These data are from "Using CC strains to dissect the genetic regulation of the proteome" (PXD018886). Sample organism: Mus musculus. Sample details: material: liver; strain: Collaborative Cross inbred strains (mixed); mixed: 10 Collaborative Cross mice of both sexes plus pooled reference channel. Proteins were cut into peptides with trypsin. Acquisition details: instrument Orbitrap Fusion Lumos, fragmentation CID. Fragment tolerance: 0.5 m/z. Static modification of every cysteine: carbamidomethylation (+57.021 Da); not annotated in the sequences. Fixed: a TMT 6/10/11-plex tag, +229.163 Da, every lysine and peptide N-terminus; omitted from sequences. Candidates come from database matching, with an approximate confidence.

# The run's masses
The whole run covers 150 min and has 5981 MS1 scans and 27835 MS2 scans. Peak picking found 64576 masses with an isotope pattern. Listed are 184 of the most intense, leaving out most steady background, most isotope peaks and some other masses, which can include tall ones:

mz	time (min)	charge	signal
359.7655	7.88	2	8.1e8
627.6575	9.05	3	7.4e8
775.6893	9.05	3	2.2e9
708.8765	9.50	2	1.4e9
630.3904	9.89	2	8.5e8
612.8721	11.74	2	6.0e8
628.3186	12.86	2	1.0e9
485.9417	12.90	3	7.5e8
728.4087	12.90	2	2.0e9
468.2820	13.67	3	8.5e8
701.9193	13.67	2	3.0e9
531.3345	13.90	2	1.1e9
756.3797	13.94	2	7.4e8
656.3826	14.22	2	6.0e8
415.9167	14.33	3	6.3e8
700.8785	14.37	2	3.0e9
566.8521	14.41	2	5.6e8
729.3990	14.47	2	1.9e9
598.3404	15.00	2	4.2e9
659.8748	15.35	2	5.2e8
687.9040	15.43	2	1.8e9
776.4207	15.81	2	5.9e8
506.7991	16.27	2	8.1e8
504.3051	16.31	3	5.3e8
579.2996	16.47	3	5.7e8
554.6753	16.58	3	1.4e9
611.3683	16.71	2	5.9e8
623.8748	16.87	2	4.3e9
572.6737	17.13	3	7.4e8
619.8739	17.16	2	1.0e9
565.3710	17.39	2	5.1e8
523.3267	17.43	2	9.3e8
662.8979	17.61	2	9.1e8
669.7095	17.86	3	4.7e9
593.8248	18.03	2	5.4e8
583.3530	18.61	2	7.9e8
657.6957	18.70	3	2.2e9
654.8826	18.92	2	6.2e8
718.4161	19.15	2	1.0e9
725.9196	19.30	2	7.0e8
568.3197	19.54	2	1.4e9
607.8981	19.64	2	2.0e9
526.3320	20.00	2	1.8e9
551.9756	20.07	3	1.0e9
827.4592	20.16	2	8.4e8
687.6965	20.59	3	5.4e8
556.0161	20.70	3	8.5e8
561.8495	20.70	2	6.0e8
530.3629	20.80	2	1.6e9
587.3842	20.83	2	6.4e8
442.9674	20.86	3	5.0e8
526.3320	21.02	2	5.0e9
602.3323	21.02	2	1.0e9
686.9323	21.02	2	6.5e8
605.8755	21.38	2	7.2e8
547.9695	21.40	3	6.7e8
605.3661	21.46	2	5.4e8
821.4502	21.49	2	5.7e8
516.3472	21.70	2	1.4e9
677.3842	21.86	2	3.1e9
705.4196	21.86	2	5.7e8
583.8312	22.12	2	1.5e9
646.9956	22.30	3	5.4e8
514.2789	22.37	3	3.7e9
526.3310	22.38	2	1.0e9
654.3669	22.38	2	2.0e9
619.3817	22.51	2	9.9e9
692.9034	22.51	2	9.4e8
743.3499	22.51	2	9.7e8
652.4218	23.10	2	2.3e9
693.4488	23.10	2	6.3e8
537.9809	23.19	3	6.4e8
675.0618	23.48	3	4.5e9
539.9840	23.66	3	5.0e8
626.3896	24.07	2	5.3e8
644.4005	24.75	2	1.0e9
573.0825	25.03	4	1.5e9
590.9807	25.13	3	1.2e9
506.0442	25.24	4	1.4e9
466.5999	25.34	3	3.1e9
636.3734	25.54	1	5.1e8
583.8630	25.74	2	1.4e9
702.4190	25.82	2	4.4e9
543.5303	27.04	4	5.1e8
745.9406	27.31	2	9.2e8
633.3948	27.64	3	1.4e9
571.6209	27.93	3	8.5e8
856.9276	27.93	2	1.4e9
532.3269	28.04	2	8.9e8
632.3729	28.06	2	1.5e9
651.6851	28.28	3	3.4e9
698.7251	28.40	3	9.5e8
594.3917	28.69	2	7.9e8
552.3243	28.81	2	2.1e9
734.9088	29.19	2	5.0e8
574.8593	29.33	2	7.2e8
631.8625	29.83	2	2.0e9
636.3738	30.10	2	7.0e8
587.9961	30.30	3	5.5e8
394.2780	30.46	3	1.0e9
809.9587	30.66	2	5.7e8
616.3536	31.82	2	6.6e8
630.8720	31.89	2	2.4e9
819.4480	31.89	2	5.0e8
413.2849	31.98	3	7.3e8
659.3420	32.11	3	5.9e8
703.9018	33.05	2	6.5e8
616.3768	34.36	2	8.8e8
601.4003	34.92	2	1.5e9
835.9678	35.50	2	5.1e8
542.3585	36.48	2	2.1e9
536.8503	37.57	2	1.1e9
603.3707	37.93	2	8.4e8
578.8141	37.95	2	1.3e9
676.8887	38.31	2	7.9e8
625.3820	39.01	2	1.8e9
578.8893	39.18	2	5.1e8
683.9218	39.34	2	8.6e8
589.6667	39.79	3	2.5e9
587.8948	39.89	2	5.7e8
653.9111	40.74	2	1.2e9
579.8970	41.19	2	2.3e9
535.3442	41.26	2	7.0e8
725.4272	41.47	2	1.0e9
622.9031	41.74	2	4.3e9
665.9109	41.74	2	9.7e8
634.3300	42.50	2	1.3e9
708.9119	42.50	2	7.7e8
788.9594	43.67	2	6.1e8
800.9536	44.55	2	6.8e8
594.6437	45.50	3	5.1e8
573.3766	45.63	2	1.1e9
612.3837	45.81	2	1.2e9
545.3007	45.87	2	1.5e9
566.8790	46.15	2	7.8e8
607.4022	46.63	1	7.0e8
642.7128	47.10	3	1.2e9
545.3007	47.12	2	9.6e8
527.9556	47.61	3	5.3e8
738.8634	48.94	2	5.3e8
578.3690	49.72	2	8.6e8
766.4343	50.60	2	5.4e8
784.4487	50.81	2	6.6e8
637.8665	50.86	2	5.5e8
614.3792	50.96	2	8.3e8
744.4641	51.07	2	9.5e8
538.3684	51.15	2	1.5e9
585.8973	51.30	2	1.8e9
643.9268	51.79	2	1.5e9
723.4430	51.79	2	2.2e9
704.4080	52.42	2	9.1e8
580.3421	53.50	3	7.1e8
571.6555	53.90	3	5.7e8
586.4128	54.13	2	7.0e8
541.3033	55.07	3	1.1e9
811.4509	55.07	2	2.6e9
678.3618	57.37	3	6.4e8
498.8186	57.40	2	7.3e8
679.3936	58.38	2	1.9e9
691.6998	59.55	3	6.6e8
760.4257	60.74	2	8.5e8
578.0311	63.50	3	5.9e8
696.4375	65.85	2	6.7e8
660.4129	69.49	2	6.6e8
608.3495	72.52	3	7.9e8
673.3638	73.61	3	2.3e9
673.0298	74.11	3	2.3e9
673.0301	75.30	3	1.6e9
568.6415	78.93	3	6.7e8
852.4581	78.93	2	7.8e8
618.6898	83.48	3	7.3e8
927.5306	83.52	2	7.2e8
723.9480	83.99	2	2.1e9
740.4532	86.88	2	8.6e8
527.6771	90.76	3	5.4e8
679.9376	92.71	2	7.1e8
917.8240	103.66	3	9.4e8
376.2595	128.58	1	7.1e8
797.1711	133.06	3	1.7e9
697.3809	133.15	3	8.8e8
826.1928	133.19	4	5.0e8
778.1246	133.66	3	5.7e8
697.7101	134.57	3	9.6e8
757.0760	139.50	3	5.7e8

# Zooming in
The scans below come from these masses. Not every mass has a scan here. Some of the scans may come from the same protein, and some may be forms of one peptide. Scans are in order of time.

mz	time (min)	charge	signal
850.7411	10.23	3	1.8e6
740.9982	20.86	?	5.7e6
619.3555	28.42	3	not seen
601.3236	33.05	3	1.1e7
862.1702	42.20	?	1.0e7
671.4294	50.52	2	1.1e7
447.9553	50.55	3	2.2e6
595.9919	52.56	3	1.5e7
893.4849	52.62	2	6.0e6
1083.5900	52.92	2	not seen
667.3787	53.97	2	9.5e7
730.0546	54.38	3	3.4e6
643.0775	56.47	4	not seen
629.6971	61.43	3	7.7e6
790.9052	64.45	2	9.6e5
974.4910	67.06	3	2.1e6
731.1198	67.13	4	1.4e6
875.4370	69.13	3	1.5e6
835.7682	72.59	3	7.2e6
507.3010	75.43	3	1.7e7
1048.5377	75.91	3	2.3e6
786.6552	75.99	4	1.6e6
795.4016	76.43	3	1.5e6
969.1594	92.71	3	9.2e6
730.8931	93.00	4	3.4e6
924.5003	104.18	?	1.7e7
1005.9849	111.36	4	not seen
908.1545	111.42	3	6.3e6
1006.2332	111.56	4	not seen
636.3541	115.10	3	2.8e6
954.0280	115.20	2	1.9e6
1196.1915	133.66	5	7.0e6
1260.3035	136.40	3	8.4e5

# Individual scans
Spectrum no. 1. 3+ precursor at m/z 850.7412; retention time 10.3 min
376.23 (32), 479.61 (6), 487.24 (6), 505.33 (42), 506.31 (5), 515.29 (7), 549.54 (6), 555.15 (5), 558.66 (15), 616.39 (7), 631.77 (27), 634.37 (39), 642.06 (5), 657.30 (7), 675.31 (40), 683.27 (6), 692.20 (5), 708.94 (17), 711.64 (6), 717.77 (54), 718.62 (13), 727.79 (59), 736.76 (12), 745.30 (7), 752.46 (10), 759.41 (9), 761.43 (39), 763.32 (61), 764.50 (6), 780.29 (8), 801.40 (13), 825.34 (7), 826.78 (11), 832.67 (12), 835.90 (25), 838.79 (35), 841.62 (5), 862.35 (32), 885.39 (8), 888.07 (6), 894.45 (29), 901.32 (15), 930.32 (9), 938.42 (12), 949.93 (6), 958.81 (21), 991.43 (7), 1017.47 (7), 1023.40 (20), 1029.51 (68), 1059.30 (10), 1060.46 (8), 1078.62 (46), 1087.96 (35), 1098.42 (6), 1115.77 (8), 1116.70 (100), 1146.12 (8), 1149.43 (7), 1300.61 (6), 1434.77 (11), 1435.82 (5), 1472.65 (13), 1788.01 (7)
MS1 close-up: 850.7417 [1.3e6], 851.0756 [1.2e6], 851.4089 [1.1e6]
Annotation: 376.23 y1+; 505.33 y2+; 634.37 y3+; 763.32 y4+; 862.35 y5+; 991.43 y6+; 1078.62 y7+; 1149.43 y8+; 1434.77 y11+; 717.77 y11++; 761.43 y12++; 825.34 y14++; 938.42 y16++; 675.31 b5+; 901.32 b7+; 1029.51 b9+; 1116.70 b10+; 558.66 b10++; 1300.61 b12+; 1472.65 b14+; 736.76 b14++; 780.29 b15++; 1788.01 b17+; 894.45 b17++; 958.81 b18++; 1023.40 b19++; 1087.96 b20++; 616.39 y3-H2O+; 745.30 y4-H2O+; 708.94 y11-H2O++; 752.46 y12-H2O++; 657.30 b5-H2O+; 1098.42 b10-H2O+; 642.06 b12-H2O++; 727.79 b14-H2O++; 835.90 b16-H2O++; 885.39 b17-H2O++; 949.93 b18-H2O++; 930.32 a8+ or y16-NH3++; 506.31 y2+ M+1; 764.50 y4+ M+1; 1435.82 y11+ M+1
Sequence: DEGGSPEGASPSTASEVEEEK
Posterior probability: 99%

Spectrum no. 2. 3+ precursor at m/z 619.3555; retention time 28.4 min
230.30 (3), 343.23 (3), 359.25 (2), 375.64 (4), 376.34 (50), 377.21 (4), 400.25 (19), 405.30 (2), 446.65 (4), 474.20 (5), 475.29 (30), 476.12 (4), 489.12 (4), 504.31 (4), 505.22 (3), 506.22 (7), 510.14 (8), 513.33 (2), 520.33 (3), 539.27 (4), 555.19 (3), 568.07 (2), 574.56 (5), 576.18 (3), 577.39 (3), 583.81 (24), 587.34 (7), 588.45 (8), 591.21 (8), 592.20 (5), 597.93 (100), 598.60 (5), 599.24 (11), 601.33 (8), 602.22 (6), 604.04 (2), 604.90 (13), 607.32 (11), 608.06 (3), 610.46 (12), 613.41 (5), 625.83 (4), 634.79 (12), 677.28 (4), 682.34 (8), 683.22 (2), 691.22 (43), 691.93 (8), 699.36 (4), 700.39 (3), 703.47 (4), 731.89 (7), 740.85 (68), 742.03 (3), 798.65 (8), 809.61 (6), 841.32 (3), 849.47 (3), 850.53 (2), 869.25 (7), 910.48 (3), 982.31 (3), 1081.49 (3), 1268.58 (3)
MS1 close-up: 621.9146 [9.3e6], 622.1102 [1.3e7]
Annotation: 376.34 y1+; 475.29 y2+; 588.45 y3+; 703.47 y4+; 400.25 b2+; 809.61 b6+; 405.30 b6++; 910.48 b7+; 513.33 b8++; 1268.58 b10+; 634.79 b10++; 691.22 b11++; 740.85 b12++; 359.25 y1-NH3+; 504.31 b8-H2O++; 377.21 y1+ M+1; 476.12 y2+ M+1
Sequence: GLPPNTTDQDLVK
Posterior probability: 99%

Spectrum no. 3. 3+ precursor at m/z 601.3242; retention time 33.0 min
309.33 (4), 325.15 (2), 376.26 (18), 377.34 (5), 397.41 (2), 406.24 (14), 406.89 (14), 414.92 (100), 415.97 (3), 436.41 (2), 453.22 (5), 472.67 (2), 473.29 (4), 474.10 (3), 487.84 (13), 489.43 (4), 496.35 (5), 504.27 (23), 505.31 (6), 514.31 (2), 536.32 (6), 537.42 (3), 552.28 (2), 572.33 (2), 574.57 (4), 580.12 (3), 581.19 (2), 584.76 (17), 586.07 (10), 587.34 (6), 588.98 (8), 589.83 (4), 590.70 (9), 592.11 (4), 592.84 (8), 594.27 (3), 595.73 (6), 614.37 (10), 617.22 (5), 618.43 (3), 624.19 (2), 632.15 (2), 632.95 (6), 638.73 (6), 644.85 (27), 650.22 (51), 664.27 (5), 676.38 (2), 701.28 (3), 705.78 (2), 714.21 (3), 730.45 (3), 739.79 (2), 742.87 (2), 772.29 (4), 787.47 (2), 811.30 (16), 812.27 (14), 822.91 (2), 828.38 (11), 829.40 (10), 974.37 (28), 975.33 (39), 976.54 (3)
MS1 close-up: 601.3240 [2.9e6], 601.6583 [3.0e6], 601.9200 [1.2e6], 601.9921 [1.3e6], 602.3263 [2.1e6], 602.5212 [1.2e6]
Annotation: 376.26 y1+; 504.27 y2+; 828.38 y5+; 414.92 y5++; 496.35 y6++; 664.27 b4+; 811.30 b5+; 406.24 b5++; 974.37 b6+; 487.84 b6++; 650.22 b9++; 377.34 y1+ M+1; 505.31 y2+ M+1
Sequence: SM[+15.9949]AEFYPNLQK
Posterior probability: 99%

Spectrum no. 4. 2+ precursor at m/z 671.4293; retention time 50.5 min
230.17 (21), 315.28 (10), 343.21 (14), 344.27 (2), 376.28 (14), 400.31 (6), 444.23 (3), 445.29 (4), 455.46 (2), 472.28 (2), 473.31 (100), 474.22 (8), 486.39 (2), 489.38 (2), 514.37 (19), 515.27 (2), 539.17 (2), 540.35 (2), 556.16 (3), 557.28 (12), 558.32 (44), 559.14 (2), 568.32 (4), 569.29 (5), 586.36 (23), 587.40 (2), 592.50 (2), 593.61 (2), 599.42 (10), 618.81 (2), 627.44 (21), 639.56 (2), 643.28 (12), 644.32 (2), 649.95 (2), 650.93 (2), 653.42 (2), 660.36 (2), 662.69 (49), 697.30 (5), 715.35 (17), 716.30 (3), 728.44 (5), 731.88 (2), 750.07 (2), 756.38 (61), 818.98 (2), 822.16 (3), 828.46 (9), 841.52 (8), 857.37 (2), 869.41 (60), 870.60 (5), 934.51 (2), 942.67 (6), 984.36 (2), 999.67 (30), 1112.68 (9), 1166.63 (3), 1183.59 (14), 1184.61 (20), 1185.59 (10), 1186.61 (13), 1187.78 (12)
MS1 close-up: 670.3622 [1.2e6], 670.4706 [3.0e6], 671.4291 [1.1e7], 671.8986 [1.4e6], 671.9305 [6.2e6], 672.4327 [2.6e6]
Annotation: 376.28 y1+; 473.31 y2+; 586.36 y3+; 715.35 y4+; 828.46 y5+; 942.67 y6+; 999.67 y7+; 343.21 b1+; 400.31 b2+; 514.37 b3+; 627.44 b4+; 756.38 b5+; 869.41 b6+; 568.32 y3-H2O+; 569.29 y3-NH3+; 315.28 a1+; 486.39 a3+; 728.44 a5+; 841.52 a6+; 662.69 precursor-H2O++; 474.22 y2+ M+1; 515.27 b3+ M+1; 587.40 y3+ M+1; 716.30 y4+ M+1; 870.60 b6+ M+1
Sequence: IGNIEIPK
Posterior probability: 99%

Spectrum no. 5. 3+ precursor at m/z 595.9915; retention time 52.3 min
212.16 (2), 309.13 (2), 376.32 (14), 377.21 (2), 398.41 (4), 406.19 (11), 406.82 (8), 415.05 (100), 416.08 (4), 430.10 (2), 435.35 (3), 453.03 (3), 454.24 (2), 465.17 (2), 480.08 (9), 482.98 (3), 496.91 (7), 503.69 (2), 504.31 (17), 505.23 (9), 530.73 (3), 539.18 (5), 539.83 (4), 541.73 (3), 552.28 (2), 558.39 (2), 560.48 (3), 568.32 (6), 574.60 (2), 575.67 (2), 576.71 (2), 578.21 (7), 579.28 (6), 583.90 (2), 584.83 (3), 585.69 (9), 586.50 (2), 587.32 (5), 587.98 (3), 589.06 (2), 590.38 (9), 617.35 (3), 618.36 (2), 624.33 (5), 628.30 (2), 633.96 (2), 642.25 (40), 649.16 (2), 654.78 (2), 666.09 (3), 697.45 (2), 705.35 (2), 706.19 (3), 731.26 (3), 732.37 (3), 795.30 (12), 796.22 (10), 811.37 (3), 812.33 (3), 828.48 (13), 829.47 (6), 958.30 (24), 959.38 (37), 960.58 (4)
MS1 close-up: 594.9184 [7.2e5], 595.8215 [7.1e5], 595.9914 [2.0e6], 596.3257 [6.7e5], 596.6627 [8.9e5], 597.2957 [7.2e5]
Against scan 3, the neutral mass is about 16.00 Da lighter. Shared peaks include that scan's y1+, y2+, y5+ and y5++. Shifted by that mass, divided by the ion's charge: scan 3's b5+ to 795.30, b6+ to 958.30, b6++ to 480.08, b9++ to 642.25.
Annotation: 376.32 y1+; 504.31 y2+; 617.35 y3+; 828.48 y5+; 415.05 y5++; 795.30 b5+; 958.30 b6+; 480.08 b6++; 585.69 b8++; 642.25 b9++; 406.19 y5-NH3++ or y5-H2O++; 590.38 precursor-H2O+++; 377.21 y1+ M+1; 829.47 y5+ M+1
Sequence: SMAEFYPNLQK
Posterior probability: 99%

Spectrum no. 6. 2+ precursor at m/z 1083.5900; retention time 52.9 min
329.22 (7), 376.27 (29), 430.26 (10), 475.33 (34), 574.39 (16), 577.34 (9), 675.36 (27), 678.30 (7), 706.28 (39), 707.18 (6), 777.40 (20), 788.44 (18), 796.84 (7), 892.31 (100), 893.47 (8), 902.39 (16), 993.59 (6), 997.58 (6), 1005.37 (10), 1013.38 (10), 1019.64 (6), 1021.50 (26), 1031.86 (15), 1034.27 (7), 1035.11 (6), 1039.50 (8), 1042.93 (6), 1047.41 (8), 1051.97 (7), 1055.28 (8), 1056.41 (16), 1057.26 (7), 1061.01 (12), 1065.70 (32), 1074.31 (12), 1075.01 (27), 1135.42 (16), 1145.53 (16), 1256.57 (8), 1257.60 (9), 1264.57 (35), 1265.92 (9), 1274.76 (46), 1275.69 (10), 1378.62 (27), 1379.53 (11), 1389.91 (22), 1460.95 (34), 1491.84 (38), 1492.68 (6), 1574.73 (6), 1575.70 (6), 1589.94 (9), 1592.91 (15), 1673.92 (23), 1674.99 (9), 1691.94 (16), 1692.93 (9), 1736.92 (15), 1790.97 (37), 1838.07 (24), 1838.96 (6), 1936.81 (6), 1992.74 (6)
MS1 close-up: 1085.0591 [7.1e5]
Annotation: 376.27 y1+; 475.33 y2+; 574.39 y3+; 675.36 y4+; 788.44 y5+; 902.39 y6+; 1031.86 y7+; 1145.53 y8+; 1274.76 y9+; 1389.91 y10+; 1460.95 y11+; 1589.94 y12+; 1736.92 y13+; 1838.07 y14+; 329.22 b1+; 430.26 b2+; 577.34 b3+; 706.28 b4+; 777.40 b5+; 892.31 b6+; 1021.50 b7+; 1135.42 b8+; 1264.57 b9+; 1378.62 b10+; 1491.84 b11+; 1592.91 b12+; 1691.94 b13+; 1790.97 b14+; 1256.57 y9-H2O+; 1257.60 y9-NH3+; 1574.73 b12-H2O+; 1673.92 b13-H2O+; 678.30 a4+; 993.59 a7+; 707.18 b4+ M+1; 893.47 b6+ M+1; 1275.69 y9+ M+1; 1379.53 b10+ M+1; 1492.68 b11+ M+1; 1674.99 b13-H2O+ M+1; 1692.93 b13+ M+1; 1838.96 y14+ M+1
Sequence: VTFEADENENITVVK
Posterior probability: 99%

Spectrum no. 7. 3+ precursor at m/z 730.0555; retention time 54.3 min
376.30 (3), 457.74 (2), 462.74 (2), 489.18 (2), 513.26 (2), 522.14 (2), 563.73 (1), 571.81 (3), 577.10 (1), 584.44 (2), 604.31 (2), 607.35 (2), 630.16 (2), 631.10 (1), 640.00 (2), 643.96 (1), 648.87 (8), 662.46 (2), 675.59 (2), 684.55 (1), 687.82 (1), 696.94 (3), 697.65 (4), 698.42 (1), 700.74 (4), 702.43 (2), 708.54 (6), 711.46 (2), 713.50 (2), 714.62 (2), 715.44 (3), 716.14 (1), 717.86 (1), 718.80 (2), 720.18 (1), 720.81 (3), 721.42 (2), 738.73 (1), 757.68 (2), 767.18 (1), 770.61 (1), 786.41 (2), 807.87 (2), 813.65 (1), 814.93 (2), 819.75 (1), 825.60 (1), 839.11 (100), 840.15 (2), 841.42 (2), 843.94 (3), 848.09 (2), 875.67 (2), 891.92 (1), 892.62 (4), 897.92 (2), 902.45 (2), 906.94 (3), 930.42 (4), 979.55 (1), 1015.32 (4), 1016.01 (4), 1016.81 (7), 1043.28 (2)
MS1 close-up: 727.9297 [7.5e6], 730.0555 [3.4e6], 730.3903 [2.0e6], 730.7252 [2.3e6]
Annotation: none made
Sequence: unknown

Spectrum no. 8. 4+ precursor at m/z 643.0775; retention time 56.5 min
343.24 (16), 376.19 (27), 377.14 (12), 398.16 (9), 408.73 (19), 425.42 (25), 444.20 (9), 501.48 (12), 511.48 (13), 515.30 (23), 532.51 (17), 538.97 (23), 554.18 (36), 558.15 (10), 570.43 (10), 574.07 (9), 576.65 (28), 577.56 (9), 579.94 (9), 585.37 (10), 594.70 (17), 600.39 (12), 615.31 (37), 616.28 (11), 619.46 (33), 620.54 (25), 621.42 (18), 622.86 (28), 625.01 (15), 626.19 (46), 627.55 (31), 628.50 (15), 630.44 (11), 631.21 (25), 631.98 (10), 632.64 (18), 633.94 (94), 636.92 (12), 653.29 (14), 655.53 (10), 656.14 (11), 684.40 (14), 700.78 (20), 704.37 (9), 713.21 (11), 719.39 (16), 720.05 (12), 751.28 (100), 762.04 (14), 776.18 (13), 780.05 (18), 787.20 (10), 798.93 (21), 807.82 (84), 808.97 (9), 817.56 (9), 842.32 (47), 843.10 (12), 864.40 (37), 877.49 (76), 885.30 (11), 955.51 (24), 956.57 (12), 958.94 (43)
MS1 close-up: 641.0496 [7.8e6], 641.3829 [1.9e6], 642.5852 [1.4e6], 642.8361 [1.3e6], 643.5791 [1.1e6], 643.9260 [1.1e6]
Annotation: 554.18 y4+; 653.29 y5+; 700.78 y11++; 751.28 y12++; 807.82 y13++; 864.40 y14++; 398.16 b2+; 626.19 b4+; 713.21 b5+; 842.32 b6+; 955.51 b7+; 877.49 b14++; 958.94 b15++; 956.57 b7+ M+1
Sequence: PALDSELLTCHSAEYVEHLR
Posterior probability: 99%

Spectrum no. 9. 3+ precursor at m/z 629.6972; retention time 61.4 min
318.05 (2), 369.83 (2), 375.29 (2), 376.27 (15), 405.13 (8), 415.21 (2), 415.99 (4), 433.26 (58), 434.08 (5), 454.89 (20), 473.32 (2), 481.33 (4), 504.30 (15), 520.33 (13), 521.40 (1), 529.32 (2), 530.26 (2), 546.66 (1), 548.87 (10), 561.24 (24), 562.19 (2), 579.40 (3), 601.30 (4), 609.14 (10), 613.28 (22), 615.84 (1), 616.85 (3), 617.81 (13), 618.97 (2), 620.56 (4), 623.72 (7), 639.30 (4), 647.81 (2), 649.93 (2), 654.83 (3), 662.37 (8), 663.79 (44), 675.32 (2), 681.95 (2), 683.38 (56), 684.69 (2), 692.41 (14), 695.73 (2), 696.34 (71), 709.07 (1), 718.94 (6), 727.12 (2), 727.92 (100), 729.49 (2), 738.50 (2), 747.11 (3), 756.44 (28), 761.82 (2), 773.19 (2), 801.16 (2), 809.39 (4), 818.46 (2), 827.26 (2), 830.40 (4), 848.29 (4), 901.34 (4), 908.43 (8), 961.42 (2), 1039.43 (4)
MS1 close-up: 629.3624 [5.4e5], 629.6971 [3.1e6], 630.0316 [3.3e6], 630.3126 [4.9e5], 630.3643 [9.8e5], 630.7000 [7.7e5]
Annotation: 376.27 y1+; 433.26 y2+; 504.30 y3+; 561.24 y4+; 662.37 y5+; 848.29 y7+; 738.50 b5+; 809.39 b6+; 908.43 b7+; 454.89 b7++; 520.33 b8++; 548.87 b9++; 613.28 b10++; 663.79 b11++; 692.41 b12++; 727.92 b13++; 756.44 b14++; 415.21 y2-H2O+; 830.40 y7-H2O+; 481.33 y8-H2O++; 654.83 b11-H2O++; 683.38 b12-H2O++; 718.94 b13-H2O++; 434.08 y2+ M+1; 562.19 y4+ M+1
Sequence: APLNIAVMGETGAGK
Posterior probability: 99%

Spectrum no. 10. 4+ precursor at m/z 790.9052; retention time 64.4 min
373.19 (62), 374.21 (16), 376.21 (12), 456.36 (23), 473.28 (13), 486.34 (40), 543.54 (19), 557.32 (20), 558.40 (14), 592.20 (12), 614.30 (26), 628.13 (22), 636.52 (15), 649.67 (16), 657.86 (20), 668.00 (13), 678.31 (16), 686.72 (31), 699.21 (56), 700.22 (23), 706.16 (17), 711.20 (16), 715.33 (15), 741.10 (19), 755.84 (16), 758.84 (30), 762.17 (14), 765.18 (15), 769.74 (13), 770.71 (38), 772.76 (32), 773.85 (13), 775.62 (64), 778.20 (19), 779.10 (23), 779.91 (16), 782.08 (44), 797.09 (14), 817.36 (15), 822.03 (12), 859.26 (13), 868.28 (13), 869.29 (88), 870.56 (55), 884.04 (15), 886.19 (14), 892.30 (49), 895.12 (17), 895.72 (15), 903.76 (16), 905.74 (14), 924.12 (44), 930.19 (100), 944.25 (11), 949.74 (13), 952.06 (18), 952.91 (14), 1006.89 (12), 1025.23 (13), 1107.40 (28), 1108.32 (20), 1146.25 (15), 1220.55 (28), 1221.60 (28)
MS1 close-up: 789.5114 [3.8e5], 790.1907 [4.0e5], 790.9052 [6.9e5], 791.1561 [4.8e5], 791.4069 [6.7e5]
Annotation: 373.19 y3+; 486.34 y4+; 557.32 y5+; 715.33 y7+; 797.09 y16++; 895.12 y18++; 952.06 y20++; 1146.25 y24++; 456.36 b2+; 543.54 b3+; 869.29 b7+; 775.62 b15-H2O++; 374.21 y3+ M+1
Sequence: LISPASAPGSM[+15.9949]GGPVPGNNSSSSFSAAIPTR isolated at M+1
Posterior probability: 75%
Other candidates: LISPASAP[+15.9949]GSMGGPVPGNNSSSSFSAAIPTR isolated at M+1, 10%; something unlisted, 15%

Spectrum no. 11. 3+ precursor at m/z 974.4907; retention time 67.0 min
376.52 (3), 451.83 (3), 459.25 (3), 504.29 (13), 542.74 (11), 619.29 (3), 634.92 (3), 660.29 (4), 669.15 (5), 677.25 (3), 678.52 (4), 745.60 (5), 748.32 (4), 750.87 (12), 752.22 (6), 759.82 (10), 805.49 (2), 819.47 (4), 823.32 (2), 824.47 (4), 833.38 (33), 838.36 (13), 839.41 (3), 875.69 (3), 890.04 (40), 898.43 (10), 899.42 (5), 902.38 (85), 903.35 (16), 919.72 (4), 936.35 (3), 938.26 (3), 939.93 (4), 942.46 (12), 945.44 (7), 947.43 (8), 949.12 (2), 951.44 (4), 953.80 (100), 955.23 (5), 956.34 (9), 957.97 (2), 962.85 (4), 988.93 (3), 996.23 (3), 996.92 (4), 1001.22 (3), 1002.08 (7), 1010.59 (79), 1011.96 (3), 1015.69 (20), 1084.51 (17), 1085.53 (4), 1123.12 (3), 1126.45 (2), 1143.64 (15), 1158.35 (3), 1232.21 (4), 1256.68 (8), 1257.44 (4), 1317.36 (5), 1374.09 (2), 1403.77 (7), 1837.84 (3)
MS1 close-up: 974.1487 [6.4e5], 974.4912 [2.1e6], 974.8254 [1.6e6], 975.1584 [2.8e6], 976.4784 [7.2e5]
Annotation: 677.25 y6+; 805.49 y7+; 902.38 y8+; 451.83 y8++; 1015.69 y9+; 1143.64 y10+; 1256.68 y11+; 1403.77 y12+; 1837.84 y16+; 919.72 y16++; 1011.96 y18++; 752.22 b4+; 956.34 b6+; 1084.51 b7+; 542.74 b7++; 634.92 b9++; 678.52 b10++; 759.82 b11++; 833.38 b12++; 890.04 b13++; 953.80 b14++; 1010.59 b15++; 1123.12 b17++; 1232.21 b19++; 1317.36 b21++; 1374.09 b22++; 660.29 y6-NH3+; 1126.45 y10-NH3+; 750.87 b11-H2O++; 824.47 b12-H2O++; 903.35 y8+ M+1
Sequence: EQQHFGQPSSYFLQLPQAM[+15.9949]GLNR
Posterior probability: 99%

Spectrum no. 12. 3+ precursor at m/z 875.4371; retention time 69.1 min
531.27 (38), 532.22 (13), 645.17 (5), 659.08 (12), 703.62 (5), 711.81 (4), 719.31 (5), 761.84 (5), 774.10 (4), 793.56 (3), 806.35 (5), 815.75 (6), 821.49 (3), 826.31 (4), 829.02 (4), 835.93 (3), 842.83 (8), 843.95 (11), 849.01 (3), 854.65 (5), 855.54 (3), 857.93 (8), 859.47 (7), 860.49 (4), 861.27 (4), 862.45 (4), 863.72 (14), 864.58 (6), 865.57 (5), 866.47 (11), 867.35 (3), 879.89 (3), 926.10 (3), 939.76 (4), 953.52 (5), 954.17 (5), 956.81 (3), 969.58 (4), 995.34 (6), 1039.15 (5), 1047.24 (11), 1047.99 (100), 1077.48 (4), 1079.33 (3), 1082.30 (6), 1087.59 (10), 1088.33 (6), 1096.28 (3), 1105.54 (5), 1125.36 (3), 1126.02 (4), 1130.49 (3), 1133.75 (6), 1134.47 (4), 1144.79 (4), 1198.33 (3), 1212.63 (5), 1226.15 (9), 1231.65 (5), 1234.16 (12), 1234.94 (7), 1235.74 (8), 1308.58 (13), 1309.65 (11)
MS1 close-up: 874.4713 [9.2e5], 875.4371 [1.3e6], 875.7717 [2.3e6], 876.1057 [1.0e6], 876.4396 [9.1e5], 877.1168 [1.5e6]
Annotation: 719.31 y6+; 866.47 y7+; 995.34 y8+; 1308.58 y11+; 926.10 y15++; 969.58 y16++; 1047.99 y18++; 531.27 b3+; 659.08 b10++; 953.52 b15++; 1087.59 b18++; 532.22 b3+ M+1; 867.35 y7+ M+1; 1309.65 y11+ M+1
Sequence: EGN[+0.9840]GVSISWRPSEEFPGNLYR
Posterior probability: 95%

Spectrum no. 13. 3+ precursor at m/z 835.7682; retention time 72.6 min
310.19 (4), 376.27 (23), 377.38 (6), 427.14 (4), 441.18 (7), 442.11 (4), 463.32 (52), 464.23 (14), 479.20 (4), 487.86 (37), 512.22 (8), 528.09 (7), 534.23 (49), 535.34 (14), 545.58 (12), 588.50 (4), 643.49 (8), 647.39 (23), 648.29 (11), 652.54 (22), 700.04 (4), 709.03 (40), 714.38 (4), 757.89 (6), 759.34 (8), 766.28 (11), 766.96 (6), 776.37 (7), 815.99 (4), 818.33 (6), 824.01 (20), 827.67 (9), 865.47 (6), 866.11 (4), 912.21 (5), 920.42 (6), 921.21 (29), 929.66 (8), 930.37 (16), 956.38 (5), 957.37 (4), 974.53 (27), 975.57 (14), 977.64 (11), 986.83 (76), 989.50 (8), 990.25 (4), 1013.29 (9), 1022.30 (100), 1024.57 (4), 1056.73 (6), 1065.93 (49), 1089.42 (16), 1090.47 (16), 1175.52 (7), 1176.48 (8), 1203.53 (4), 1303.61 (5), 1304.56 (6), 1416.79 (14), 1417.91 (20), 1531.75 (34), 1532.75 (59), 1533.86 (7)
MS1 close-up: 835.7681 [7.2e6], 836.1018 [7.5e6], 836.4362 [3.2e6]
Annotation: 376.27 y1+; 463.32 y2+; 534.23 y3+; 647.39 y4+; 776.37 y5+; 974.53 y7+; 487.86 y7++; 1089.42 y8+; 545.58 y8++; 1175.52 b9+; 588.50 b9++; 1303.61 b10+; 652.54 b10++; 1416.79 b11+; 709.03 b11++; 1531.75 b12+; 766.28 b12++; 930.37 b15++; 986.83 b16++; 1022.30 b17++; 1065.93 b18++; 977.64 b16-H2O++; 759.34 b6+ or y11++; 377.38 y1+ M+1; 464.23 y2+ M+1; 535.34 y3+ M+1; 648.29 y4+ M+1; 975.57 y7+ M+1
Sequence: GQLGSSN[+0.9840]DWQLDPTELASK
Posterior probability: 90%
Other candidates: GQ[+0.9840]LGSSNDWQLDPTELASK, 5%

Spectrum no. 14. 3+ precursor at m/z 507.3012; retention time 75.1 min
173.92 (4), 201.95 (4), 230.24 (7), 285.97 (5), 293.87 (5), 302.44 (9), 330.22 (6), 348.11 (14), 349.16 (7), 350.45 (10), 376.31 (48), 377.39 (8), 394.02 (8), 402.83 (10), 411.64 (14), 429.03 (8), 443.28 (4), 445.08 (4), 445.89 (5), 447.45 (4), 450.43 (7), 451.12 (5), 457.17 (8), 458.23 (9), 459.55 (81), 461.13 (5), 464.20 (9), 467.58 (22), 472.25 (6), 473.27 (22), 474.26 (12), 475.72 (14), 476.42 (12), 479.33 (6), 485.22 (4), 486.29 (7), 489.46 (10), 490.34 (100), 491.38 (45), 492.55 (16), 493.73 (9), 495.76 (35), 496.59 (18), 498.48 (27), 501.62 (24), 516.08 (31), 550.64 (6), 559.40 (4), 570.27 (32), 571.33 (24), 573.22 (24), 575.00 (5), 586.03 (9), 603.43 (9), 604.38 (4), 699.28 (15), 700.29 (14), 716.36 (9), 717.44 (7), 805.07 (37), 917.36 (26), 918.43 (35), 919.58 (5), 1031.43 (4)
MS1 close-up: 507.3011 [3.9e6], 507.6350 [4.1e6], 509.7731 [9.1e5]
Annotation: 376.31 y1+; 490.34 y2+; 716.36 y4+; 402.83 b5++; 573.22 b8++; 394.02 b5-H2O++; 302.44 y3++ or b3++; 459.55 y6++ or b6++; 473.27 y2-NH3+ or b2-NH3+; 516.08 y7++ or b7++; 603.43 y3+ or b3+; 917.36 b6+ or y6+; 501.62 precursor-H2O+++; 377.39 y1+ M+1; 491.38 y2+ M+1
Sequence: MEISNLLNK
Posterior probability: 60%
Other candidates: FPNLESINK, 25%; something unlisted, 15%

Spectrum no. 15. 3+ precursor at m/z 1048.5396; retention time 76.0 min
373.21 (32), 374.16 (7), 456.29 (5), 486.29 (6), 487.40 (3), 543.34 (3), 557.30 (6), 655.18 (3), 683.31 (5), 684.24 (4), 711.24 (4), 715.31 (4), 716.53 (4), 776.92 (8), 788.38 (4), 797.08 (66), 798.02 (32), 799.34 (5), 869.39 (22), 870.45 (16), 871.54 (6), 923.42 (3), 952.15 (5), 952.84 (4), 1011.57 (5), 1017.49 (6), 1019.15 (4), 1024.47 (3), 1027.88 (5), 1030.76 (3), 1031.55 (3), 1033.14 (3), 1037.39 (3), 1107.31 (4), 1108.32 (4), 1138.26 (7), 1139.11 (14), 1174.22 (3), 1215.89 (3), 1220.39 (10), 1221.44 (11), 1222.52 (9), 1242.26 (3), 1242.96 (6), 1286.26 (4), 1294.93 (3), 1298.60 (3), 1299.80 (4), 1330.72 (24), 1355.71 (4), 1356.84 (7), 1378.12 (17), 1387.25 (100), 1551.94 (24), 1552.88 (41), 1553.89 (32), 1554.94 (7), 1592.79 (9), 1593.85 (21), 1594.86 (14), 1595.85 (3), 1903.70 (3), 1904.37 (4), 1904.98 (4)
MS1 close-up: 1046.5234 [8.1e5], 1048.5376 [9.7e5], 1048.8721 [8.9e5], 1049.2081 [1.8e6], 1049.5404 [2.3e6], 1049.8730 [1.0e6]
Annotation: 373.21 y3+; 486.29 y4+; 557.30 y5+; 715.31 y7+; 1592.79 y16+; 797.08 y16++; 923.42 y19++; 952.15 y20++; 1017.49 y21++; 1138.26 y24++; 456.29 b2+; 543.34 b3+; 869.39 b7+; 1298.60 b12+; 1355.71 b13+; 1551.94 b15+; 776.92 b15++; 374.16 y3+ M+1
Sequence: LISPASAPGSMGGPVPGNNSSSSFSAAIPTR
Posterior probability: 90%

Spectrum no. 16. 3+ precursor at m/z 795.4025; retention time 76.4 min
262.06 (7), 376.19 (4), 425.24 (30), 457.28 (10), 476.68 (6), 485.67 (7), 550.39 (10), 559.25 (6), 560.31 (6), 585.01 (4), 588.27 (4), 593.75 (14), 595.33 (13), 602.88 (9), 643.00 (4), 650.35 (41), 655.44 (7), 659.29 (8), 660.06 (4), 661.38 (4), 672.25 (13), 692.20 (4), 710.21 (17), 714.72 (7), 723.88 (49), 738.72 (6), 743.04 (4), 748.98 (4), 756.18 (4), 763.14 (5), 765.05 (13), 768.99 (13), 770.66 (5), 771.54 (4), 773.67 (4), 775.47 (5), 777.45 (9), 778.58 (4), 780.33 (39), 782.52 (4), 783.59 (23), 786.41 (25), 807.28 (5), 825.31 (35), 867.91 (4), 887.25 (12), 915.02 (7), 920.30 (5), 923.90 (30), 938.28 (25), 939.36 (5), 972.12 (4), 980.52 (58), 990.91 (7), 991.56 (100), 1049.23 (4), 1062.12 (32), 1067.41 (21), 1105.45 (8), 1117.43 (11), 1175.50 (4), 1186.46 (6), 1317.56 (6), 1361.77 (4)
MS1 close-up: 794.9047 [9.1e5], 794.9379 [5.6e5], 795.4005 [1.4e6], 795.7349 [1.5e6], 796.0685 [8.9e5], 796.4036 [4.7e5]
Annotation: 262.06 y2+; 425.24 y3+; 595.33 y5+; 710.21 y6+; 825.31 y7+; 938.28 y8+; 1067.41 y9+; 457.28 b2+; 655.44 b4+; 786.41 b5+; 887.25 b6+; 1117.43 b8+; 602.88 b9++; 1317.56 b10+; 659.29 b10++; 723.88 b11++; 780.33 b12++; 923.90 b15++; 980.52 b16++; 1062.12 b17++; 1105.45 b18++; 692.20 y6-H2O+; 807.28 y7-H2O+; 920.30 y8-H2O+; 1186.46 b9-H2O+; 593.75 b9-H2O++; 650.35 b10-H2O++; 915.02 b15-H2O++; 939.36 y8+ M+1
Sequence: NLPTMTTESLEIDDGLYSR
Posterior probability: 99%

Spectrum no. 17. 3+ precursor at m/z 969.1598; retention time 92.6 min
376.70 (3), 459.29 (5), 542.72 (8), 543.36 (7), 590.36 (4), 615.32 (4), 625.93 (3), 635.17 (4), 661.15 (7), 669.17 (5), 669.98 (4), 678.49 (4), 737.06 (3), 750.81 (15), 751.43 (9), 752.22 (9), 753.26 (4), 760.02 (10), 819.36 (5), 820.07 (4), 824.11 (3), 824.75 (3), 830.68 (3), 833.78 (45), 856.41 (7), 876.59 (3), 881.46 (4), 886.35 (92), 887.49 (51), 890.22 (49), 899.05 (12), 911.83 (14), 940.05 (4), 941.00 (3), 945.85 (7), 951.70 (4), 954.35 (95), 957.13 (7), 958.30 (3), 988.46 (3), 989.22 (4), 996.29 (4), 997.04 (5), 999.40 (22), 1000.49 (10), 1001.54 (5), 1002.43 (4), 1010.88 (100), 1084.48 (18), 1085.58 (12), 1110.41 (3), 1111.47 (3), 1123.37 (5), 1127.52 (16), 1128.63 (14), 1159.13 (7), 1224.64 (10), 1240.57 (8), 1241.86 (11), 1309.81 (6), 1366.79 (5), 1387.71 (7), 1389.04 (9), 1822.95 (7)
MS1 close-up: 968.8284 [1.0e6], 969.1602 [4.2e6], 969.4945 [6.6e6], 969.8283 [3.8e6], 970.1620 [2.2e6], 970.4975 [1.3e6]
Relative to scan 11, this peptide measures about 15.99 Da lighter. The peaks in common include that scan's b7+, b7++, b11++, b12++, b13++ and b15++. Moved by the same mass: scan 11's y6+ to 661.15, y8+ to 886.35, y9+ to 999.40, y10+ to 1127.52, y11+ to 1240.57.
Annotation: 590.36 y5+; 661.15 y6+; 886.35 y8+; 999.40 y9+; 1127.52 y10+; 1240.57 y11+; 1387.71 y12+; 819.36 y14++; 911.83 y16++; 615.32 b3+; 376.70 b4++; 1084.48 b7+; 542.72 b7++; 760.02 b11++; 833.78 b12++; 890.22 b13++; 954.35 b14++; 1010.88 b15++; 1110.41 y10-NH3+; 750.81 b11-H2O++; 887.49 y8+ M+1; 1000.49 y9+ M+1; 1085.58 b7+ M+1; 1111.47 y10-NH3+ M+1; 1128.63 y10+ M+1
Sequence: EQQHFGQPSSYFLQLPQAMGLNR
Posterior probability: 99%

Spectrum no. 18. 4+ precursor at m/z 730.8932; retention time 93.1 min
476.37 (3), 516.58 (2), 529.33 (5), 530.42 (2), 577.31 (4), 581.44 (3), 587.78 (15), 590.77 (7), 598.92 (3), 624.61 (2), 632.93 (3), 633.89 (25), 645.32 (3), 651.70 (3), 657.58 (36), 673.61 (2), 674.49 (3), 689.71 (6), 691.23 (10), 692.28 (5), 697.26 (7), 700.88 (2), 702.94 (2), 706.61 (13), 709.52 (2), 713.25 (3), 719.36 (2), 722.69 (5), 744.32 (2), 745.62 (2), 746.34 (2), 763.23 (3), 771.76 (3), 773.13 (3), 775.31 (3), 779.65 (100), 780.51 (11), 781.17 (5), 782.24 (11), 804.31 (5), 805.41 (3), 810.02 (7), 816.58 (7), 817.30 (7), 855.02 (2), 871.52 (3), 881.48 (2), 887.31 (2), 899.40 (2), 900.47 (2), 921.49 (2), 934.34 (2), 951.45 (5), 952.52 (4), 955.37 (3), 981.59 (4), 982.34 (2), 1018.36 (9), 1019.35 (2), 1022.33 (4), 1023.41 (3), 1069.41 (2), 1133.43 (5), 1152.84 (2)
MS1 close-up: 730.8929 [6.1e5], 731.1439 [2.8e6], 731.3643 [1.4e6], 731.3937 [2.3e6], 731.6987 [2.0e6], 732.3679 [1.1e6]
Annotation: 577.31 y5+; 691.23 y6+; 804.31 y7+; 951.45 y8+; 779.65 y21+++; 899.40 b6+; 633.89 b15+++; 657.58 b16+++; 782.24 b19+++; 706.61 b17+++ or y13-H2O++; 692.28 y6+ M+1; 805.41 y7+ M+1; 952.52 y8+ M+1
Sequence: VQQAQDLDHIIAAHEAFLNTITSR
Posterior probability: 99%

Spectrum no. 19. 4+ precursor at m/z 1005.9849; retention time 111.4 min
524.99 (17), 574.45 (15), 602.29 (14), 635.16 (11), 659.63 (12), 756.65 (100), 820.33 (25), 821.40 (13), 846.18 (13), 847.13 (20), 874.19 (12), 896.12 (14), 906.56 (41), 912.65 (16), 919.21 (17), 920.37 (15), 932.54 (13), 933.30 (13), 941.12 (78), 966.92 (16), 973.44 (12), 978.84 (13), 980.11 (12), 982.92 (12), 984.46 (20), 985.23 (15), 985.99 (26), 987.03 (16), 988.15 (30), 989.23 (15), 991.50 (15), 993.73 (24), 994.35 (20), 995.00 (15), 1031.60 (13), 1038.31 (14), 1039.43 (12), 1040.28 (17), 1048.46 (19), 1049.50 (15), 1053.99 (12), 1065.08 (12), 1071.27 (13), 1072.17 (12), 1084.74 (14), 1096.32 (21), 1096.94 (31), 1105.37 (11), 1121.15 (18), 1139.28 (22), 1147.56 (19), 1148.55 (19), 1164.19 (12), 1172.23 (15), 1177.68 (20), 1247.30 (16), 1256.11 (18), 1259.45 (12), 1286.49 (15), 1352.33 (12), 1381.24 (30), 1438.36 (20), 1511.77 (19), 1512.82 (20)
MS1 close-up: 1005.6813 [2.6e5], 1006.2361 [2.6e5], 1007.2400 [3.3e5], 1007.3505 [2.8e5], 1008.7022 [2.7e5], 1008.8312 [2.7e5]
Annotation: 602.29 y6+; 1038.31 y9+; 1286.49 y11+; 1511.77 y14+; 756.65 y14++; 906.56 y17++; 1071.27 y20++; 1177.68 y22++; 1352.33 y25++; 820.33 b5+; 1048.46 b7+; 1147.56 b8+; 941.12 b15++; 1096.94 b18-H2O++; 821.40 b5+ M+1; 1039.43 y9+ M+1; 1049.50 b7+ M+1; 1512.82 y14+ M+1
Sequence: IYEGQVEVNGGEYNVESIDGQPGAFTCYLDAGLAR
Posterior probability: 90%

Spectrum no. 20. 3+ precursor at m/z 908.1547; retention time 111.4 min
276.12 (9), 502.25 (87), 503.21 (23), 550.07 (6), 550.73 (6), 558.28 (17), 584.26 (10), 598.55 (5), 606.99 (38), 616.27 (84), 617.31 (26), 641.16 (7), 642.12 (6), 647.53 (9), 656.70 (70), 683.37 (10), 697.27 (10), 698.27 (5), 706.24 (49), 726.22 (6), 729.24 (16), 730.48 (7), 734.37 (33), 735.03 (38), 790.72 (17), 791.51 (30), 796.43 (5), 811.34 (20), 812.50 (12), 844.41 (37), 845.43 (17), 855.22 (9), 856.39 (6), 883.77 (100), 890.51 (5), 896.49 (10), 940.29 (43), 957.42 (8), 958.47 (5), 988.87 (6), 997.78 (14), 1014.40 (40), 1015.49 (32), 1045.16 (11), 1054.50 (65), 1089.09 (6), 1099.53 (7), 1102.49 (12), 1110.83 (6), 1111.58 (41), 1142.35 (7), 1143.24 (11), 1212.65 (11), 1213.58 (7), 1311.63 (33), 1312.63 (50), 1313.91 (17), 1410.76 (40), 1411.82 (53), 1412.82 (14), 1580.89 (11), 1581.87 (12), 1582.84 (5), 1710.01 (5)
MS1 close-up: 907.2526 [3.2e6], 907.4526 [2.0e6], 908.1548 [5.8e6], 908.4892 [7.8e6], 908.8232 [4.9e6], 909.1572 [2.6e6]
Annotation: 276.12 y2+; 502.25 y4+; 616.27 y5+; 729.24 y6+; 844.41 y7+; 957.42 y8+; 1014.40 y9+; 1312.63 y12+; 656.70 y12++; 1411.82 y13+; 558.28 b3+; 1099.53 b8+; 1212.65 b9+; 606.99 b9++; 1311.63 b10+; 1410.76 b11+; 734.37 b12++; 1580.89 b13+; 790.72 b13++; 855.22 b14++; 883.77 b15++; 940.29 b16++; 997.78 b17++; 1054.50 b18++; 1111.58 b19++; 1045.16 b18-H2O++; 706.24 y13++ or b11++; 503.21 y4+ M+1; 617.31 y5+ M+1; 845.43 y7+ M+1; 958.47 y8+ M+1; 1015.49 y9+ M+1; 1213.58 b9+ M+1; 1412.82 y13+ M+1; 1581.87 b13+ M+1
Sequence: LSQPAEEDLVVGLQGLDLNPETR
Posterior probability: 99%

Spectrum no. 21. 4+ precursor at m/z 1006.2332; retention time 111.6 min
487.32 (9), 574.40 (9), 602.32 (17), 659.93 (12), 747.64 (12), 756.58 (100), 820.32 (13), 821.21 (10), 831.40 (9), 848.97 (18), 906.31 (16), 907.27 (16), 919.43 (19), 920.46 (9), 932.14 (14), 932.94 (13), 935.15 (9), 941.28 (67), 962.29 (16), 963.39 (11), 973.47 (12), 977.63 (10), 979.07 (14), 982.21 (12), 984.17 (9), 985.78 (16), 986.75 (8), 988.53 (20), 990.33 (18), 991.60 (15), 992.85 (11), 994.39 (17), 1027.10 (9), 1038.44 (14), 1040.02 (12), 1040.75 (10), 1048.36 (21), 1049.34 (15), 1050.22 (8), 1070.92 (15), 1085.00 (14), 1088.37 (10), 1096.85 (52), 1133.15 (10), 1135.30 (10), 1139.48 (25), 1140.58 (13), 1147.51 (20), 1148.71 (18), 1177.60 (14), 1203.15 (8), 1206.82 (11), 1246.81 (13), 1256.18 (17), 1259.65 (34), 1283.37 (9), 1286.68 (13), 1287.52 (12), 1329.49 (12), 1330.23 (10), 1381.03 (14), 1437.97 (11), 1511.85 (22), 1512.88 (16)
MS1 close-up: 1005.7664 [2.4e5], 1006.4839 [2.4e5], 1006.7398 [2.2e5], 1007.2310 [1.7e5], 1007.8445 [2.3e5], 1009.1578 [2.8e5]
Annotation: 487.32 y5+; 602.32 y6+; 1038.44 y9+; 1139.48 y10+; 1286.68 y11+; 1511.85 y14+; 756.58 y14++; 848.97 y16++; 906.31 y17++; 1070.92 y20++; 1177.60 y22++; 1381.03 y26++; 1437.97 y27++; 820.32 b5+; 919.43 b6+; 1048.36 b7+; 1147.51 b8+; 941.28 b15++; 1256.18 b21++; 1096.85 b18-H2O++; 920.46 b6+ M+1; 1049.34 b7+ M+1; 1140.58 y10+ M+1; 1287.52 y11+ M+1; 1512.88 y14+ M+1
Sequence: IYEGQVEVN[+0.9840]GGEYNVESIDGQPGAFTCYLDAGLAR
Posterior probability: 40%
Other candidates: IYEGQVEVNGGEYNVESIDGQPGAFTCYLDAGLAR isolated at M+1, 30%; IYEGQVEVNGGEYN[+0.9840]VESIDGQPGAFTCYLDAGLAR, 15%; something unlisted, 15%

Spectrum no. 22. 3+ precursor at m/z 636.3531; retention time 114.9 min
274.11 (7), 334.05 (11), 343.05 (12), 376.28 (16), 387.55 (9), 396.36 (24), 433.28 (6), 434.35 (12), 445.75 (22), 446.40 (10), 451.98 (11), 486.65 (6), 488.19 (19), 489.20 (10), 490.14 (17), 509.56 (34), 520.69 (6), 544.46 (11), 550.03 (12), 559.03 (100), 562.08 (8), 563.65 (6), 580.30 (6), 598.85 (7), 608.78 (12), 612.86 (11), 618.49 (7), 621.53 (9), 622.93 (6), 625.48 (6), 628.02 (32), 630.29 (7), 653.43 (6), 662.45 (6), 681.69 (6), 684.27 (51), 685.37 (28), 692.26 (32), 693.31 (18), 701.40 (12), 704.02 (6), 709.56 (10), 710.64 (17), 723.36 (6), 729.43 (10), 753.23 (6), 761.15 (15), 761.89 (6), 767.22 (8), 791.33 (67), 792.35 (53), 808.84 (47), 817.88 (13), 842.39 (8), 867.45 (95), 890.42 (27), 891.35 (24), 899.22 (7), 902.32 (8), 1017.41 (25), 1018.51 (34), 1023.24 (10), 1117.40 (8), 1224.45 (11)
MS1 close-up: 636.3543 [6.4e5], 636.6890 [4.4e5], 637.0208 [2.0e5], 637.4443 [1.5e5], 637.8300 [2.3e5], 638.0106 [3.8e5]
Annotation: 274.11 y2+; 488.19 y4+; 684.27 y6+; 902.32 y7+; 451.98 y7++; 1017.41 y8+; 509.56 y8++; 559.03 y9++; 608.78 y10++; 692.26 b4+; 791.33 b5+; 890.42 b6+; 445.75 b6++; 710.64 b10++; 761.15 b11++; 817.88 b12++; 867.45 b13++; 701.40 b10-H2O++; 630.29 precursor-H2O+++; 685.37 y6+ M+1; 693.31 b4+ M+1
Sequence: AYDLVVDW[+31.9898]PVTLVR
Posterior probability: 90%

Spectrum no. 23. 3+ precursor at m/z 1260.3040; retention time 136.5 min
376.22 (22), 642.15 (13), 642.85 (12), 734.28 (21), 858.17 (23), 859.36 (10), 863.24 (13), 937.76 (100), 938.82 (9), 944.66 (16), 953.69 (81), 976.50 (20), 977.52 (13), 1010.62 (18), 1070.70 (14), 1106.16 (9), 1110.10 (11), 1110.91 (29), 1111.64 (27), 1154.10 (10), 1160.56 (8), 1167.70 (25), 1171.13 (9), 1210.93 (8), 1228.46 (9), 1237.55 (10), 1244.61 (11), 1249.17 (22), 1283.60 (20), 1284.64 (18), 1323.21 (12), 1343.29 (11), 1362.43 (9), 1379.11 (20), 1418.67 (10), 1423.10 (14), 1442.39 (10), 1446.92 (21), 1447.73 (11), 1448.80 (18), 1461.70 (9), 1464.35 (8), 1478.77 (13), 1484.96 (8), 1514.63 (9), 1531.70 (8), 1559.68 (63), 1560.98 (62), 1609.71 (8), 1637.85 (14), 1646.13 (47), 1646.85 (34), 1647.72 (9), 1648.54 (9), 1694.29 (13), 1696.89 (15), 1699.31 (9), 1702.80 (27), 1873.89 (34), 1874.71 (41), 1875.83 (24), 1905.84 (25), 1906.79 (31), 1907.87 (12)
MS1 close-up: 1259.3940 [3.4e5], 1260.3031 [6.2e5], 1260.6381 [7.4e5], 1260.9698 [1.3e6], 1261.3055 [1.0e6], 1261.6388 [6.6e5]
Annotation: 376.22 y1+; 734.28 y4+; 976.50 y6+; 1905.84 y14+; 953.69 y14++; 1110.91 y17++; 1362.43 y21++; 1461.70 y23++; 1283.60 b9+; 1559.68 b11+; 1646.85 b12+; 1873.89 b14+; 937.76 b14++; 1646.13 b26++; 1418.67 a10+; 1531.70 a11+; 977.52 y6+ M+1; 1284.64 b9+ M+1; 1647.72 b12+ M+1; 1874.71 b14+ M+1; 1906.79 y14+ M+1
Sequence: QQEQDPTNLYISNLPLSMDEQELENMLK
Posterior probability: 45%
Other candidates: QQEQDPTNLYISNLPISMDEQELENMLK, 45%

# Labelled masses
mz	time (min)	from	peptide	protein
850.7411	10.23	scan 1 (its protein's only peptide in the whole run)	DEGGSPEGASPSTASEVEEEK	Pnpla6 (rests on one peptide)
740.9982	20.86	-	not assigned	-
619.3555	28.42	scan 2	GLPPNTTDQDLVK	Rbms1
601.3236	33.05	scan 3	SM[+15.9949]AEFYPNLQK	Stard5
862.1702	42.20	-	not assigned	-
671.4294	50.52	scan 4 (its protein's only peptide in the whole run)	IGNIEIPK	Guf1 (rests on one peptide)
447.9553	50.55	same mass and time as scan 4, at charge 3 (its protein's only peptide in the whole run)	IGNIEIPK	Guf1 (rests on one peptide)
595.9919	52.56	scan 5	SMAEFYPNLQK	Stard5
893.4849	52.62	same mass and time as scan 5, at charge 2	SMAEFYPNLQK	Stard5
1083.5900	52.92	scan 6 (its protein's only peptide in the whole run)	VTFEADENENITVVK	Chchd3 (rests on one peptide)
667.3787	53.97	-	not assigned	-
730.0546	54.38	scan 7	not assigned	-
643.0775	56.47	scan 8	PALDSELLTCHSAEYVEHLR	Hdac6
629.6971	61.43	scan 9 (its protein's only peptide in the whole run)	APLNIAVMGETGAGK	RIKEN cDNA 9930111J21 gene 1 (Q5SVP0) (rests on one peptide)
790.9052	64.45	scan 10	LISPASAPGSM[+15.9949]GGPVPGNNSSSSFSAAIPTR isolated at M+1 (site uncertain)	Tbc1d5
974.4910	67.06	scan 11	EQQHFGQPSSYFLQLPQAM[+15.9949]GLNR	Kyat1
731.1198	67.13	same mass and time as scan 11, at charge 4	EQQHFGQPSSYFLQLPQAM[+15.9949]GLNR	Kyat1
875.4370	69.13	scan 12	EGN[+0.9840]GVSISWRPSEEFPGNLYR	Stard5
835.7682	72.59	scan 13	GQLGSSN[+0.9840]DWQLDPTELASK (site uncertain)	Kyat1
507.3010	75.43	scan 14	MEISNLLNK (uncertain)	Sh3pxd2a, if the peptide is right
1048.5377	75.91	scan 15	LISPASAPGSMGGPVPGNNSSSSFSAAIPTR	Tbc1d5
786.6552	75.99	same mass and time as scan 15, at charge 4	LISPASAPGSMGGPVPGNNSSSSFSAAIPTR	Tbc1d5
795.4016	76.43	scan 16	NLPTMTTESLEIDDGLYSR	Uba6
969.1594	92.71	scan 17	EQQHFGQPSSYFLQLPQAMGLNR	Kyat1
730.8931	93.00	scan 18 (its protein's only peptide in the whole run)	VQQAQDLDHIIAAHEAFLNTITSR	Tubgcp3 (rests on one peptide)
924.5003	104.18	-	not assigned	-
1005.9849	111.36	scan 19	IYEGQVEVNGGEYNVESIDGQPGAFTCYLDAGLAR	Rpl5
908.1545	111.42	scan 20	LSQPAEEDLVVGLQGLDLNPETR	Hdac6
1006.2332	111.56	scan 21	IYEGQVEVN[+0.9840]GGEYNVESIDGQPGAFTCYLDAGLAR (modification uncertain)	Rpl5
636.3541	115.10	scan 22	AYDLVVDW[+31.9898]PVTLVR	Ndufb10
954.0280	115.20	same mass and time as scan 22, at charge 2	AYDLVVDW[+31.9898]PVTLVR	Ndufb10
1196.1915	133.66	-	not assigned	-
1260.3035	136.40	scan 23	QQEQDPTNLYISNLPLSMDEQELENMLK (I or L uncertain)	Rbms1 (or a close relative)

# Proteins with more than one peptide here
- Scans 2 and 23: 2 peptides of RNA-binding motif, single-stranded-interacting protein 1 (Rbms1, Q91W59). These scans cover residues 68-80 and 135-162 of its 403 residues. 1 of the peptides could also come from a close relative.
- Scans 3, 5 and 12: 2 peptides of StAR-related lipid transfer protein 5 (Stard5, Q9EPQ7). These scans cover residues 32-52 and 196-206 of its 213 residues.
- Scans 8 and 20: 2 peptides of Protein deacetylase HDAC6 (Hdac6, Q9Z2V5). These scans cover residues 58-80 and 529-548 of its 1149 residues.
- Scans 11, 13 and 17: 2 peptides of Kynurenine--oxoglutarate transaminase 1 (Kyat1, Q8BTY1). These scans cover residues 152-170 and 295-317 of its 424 residues.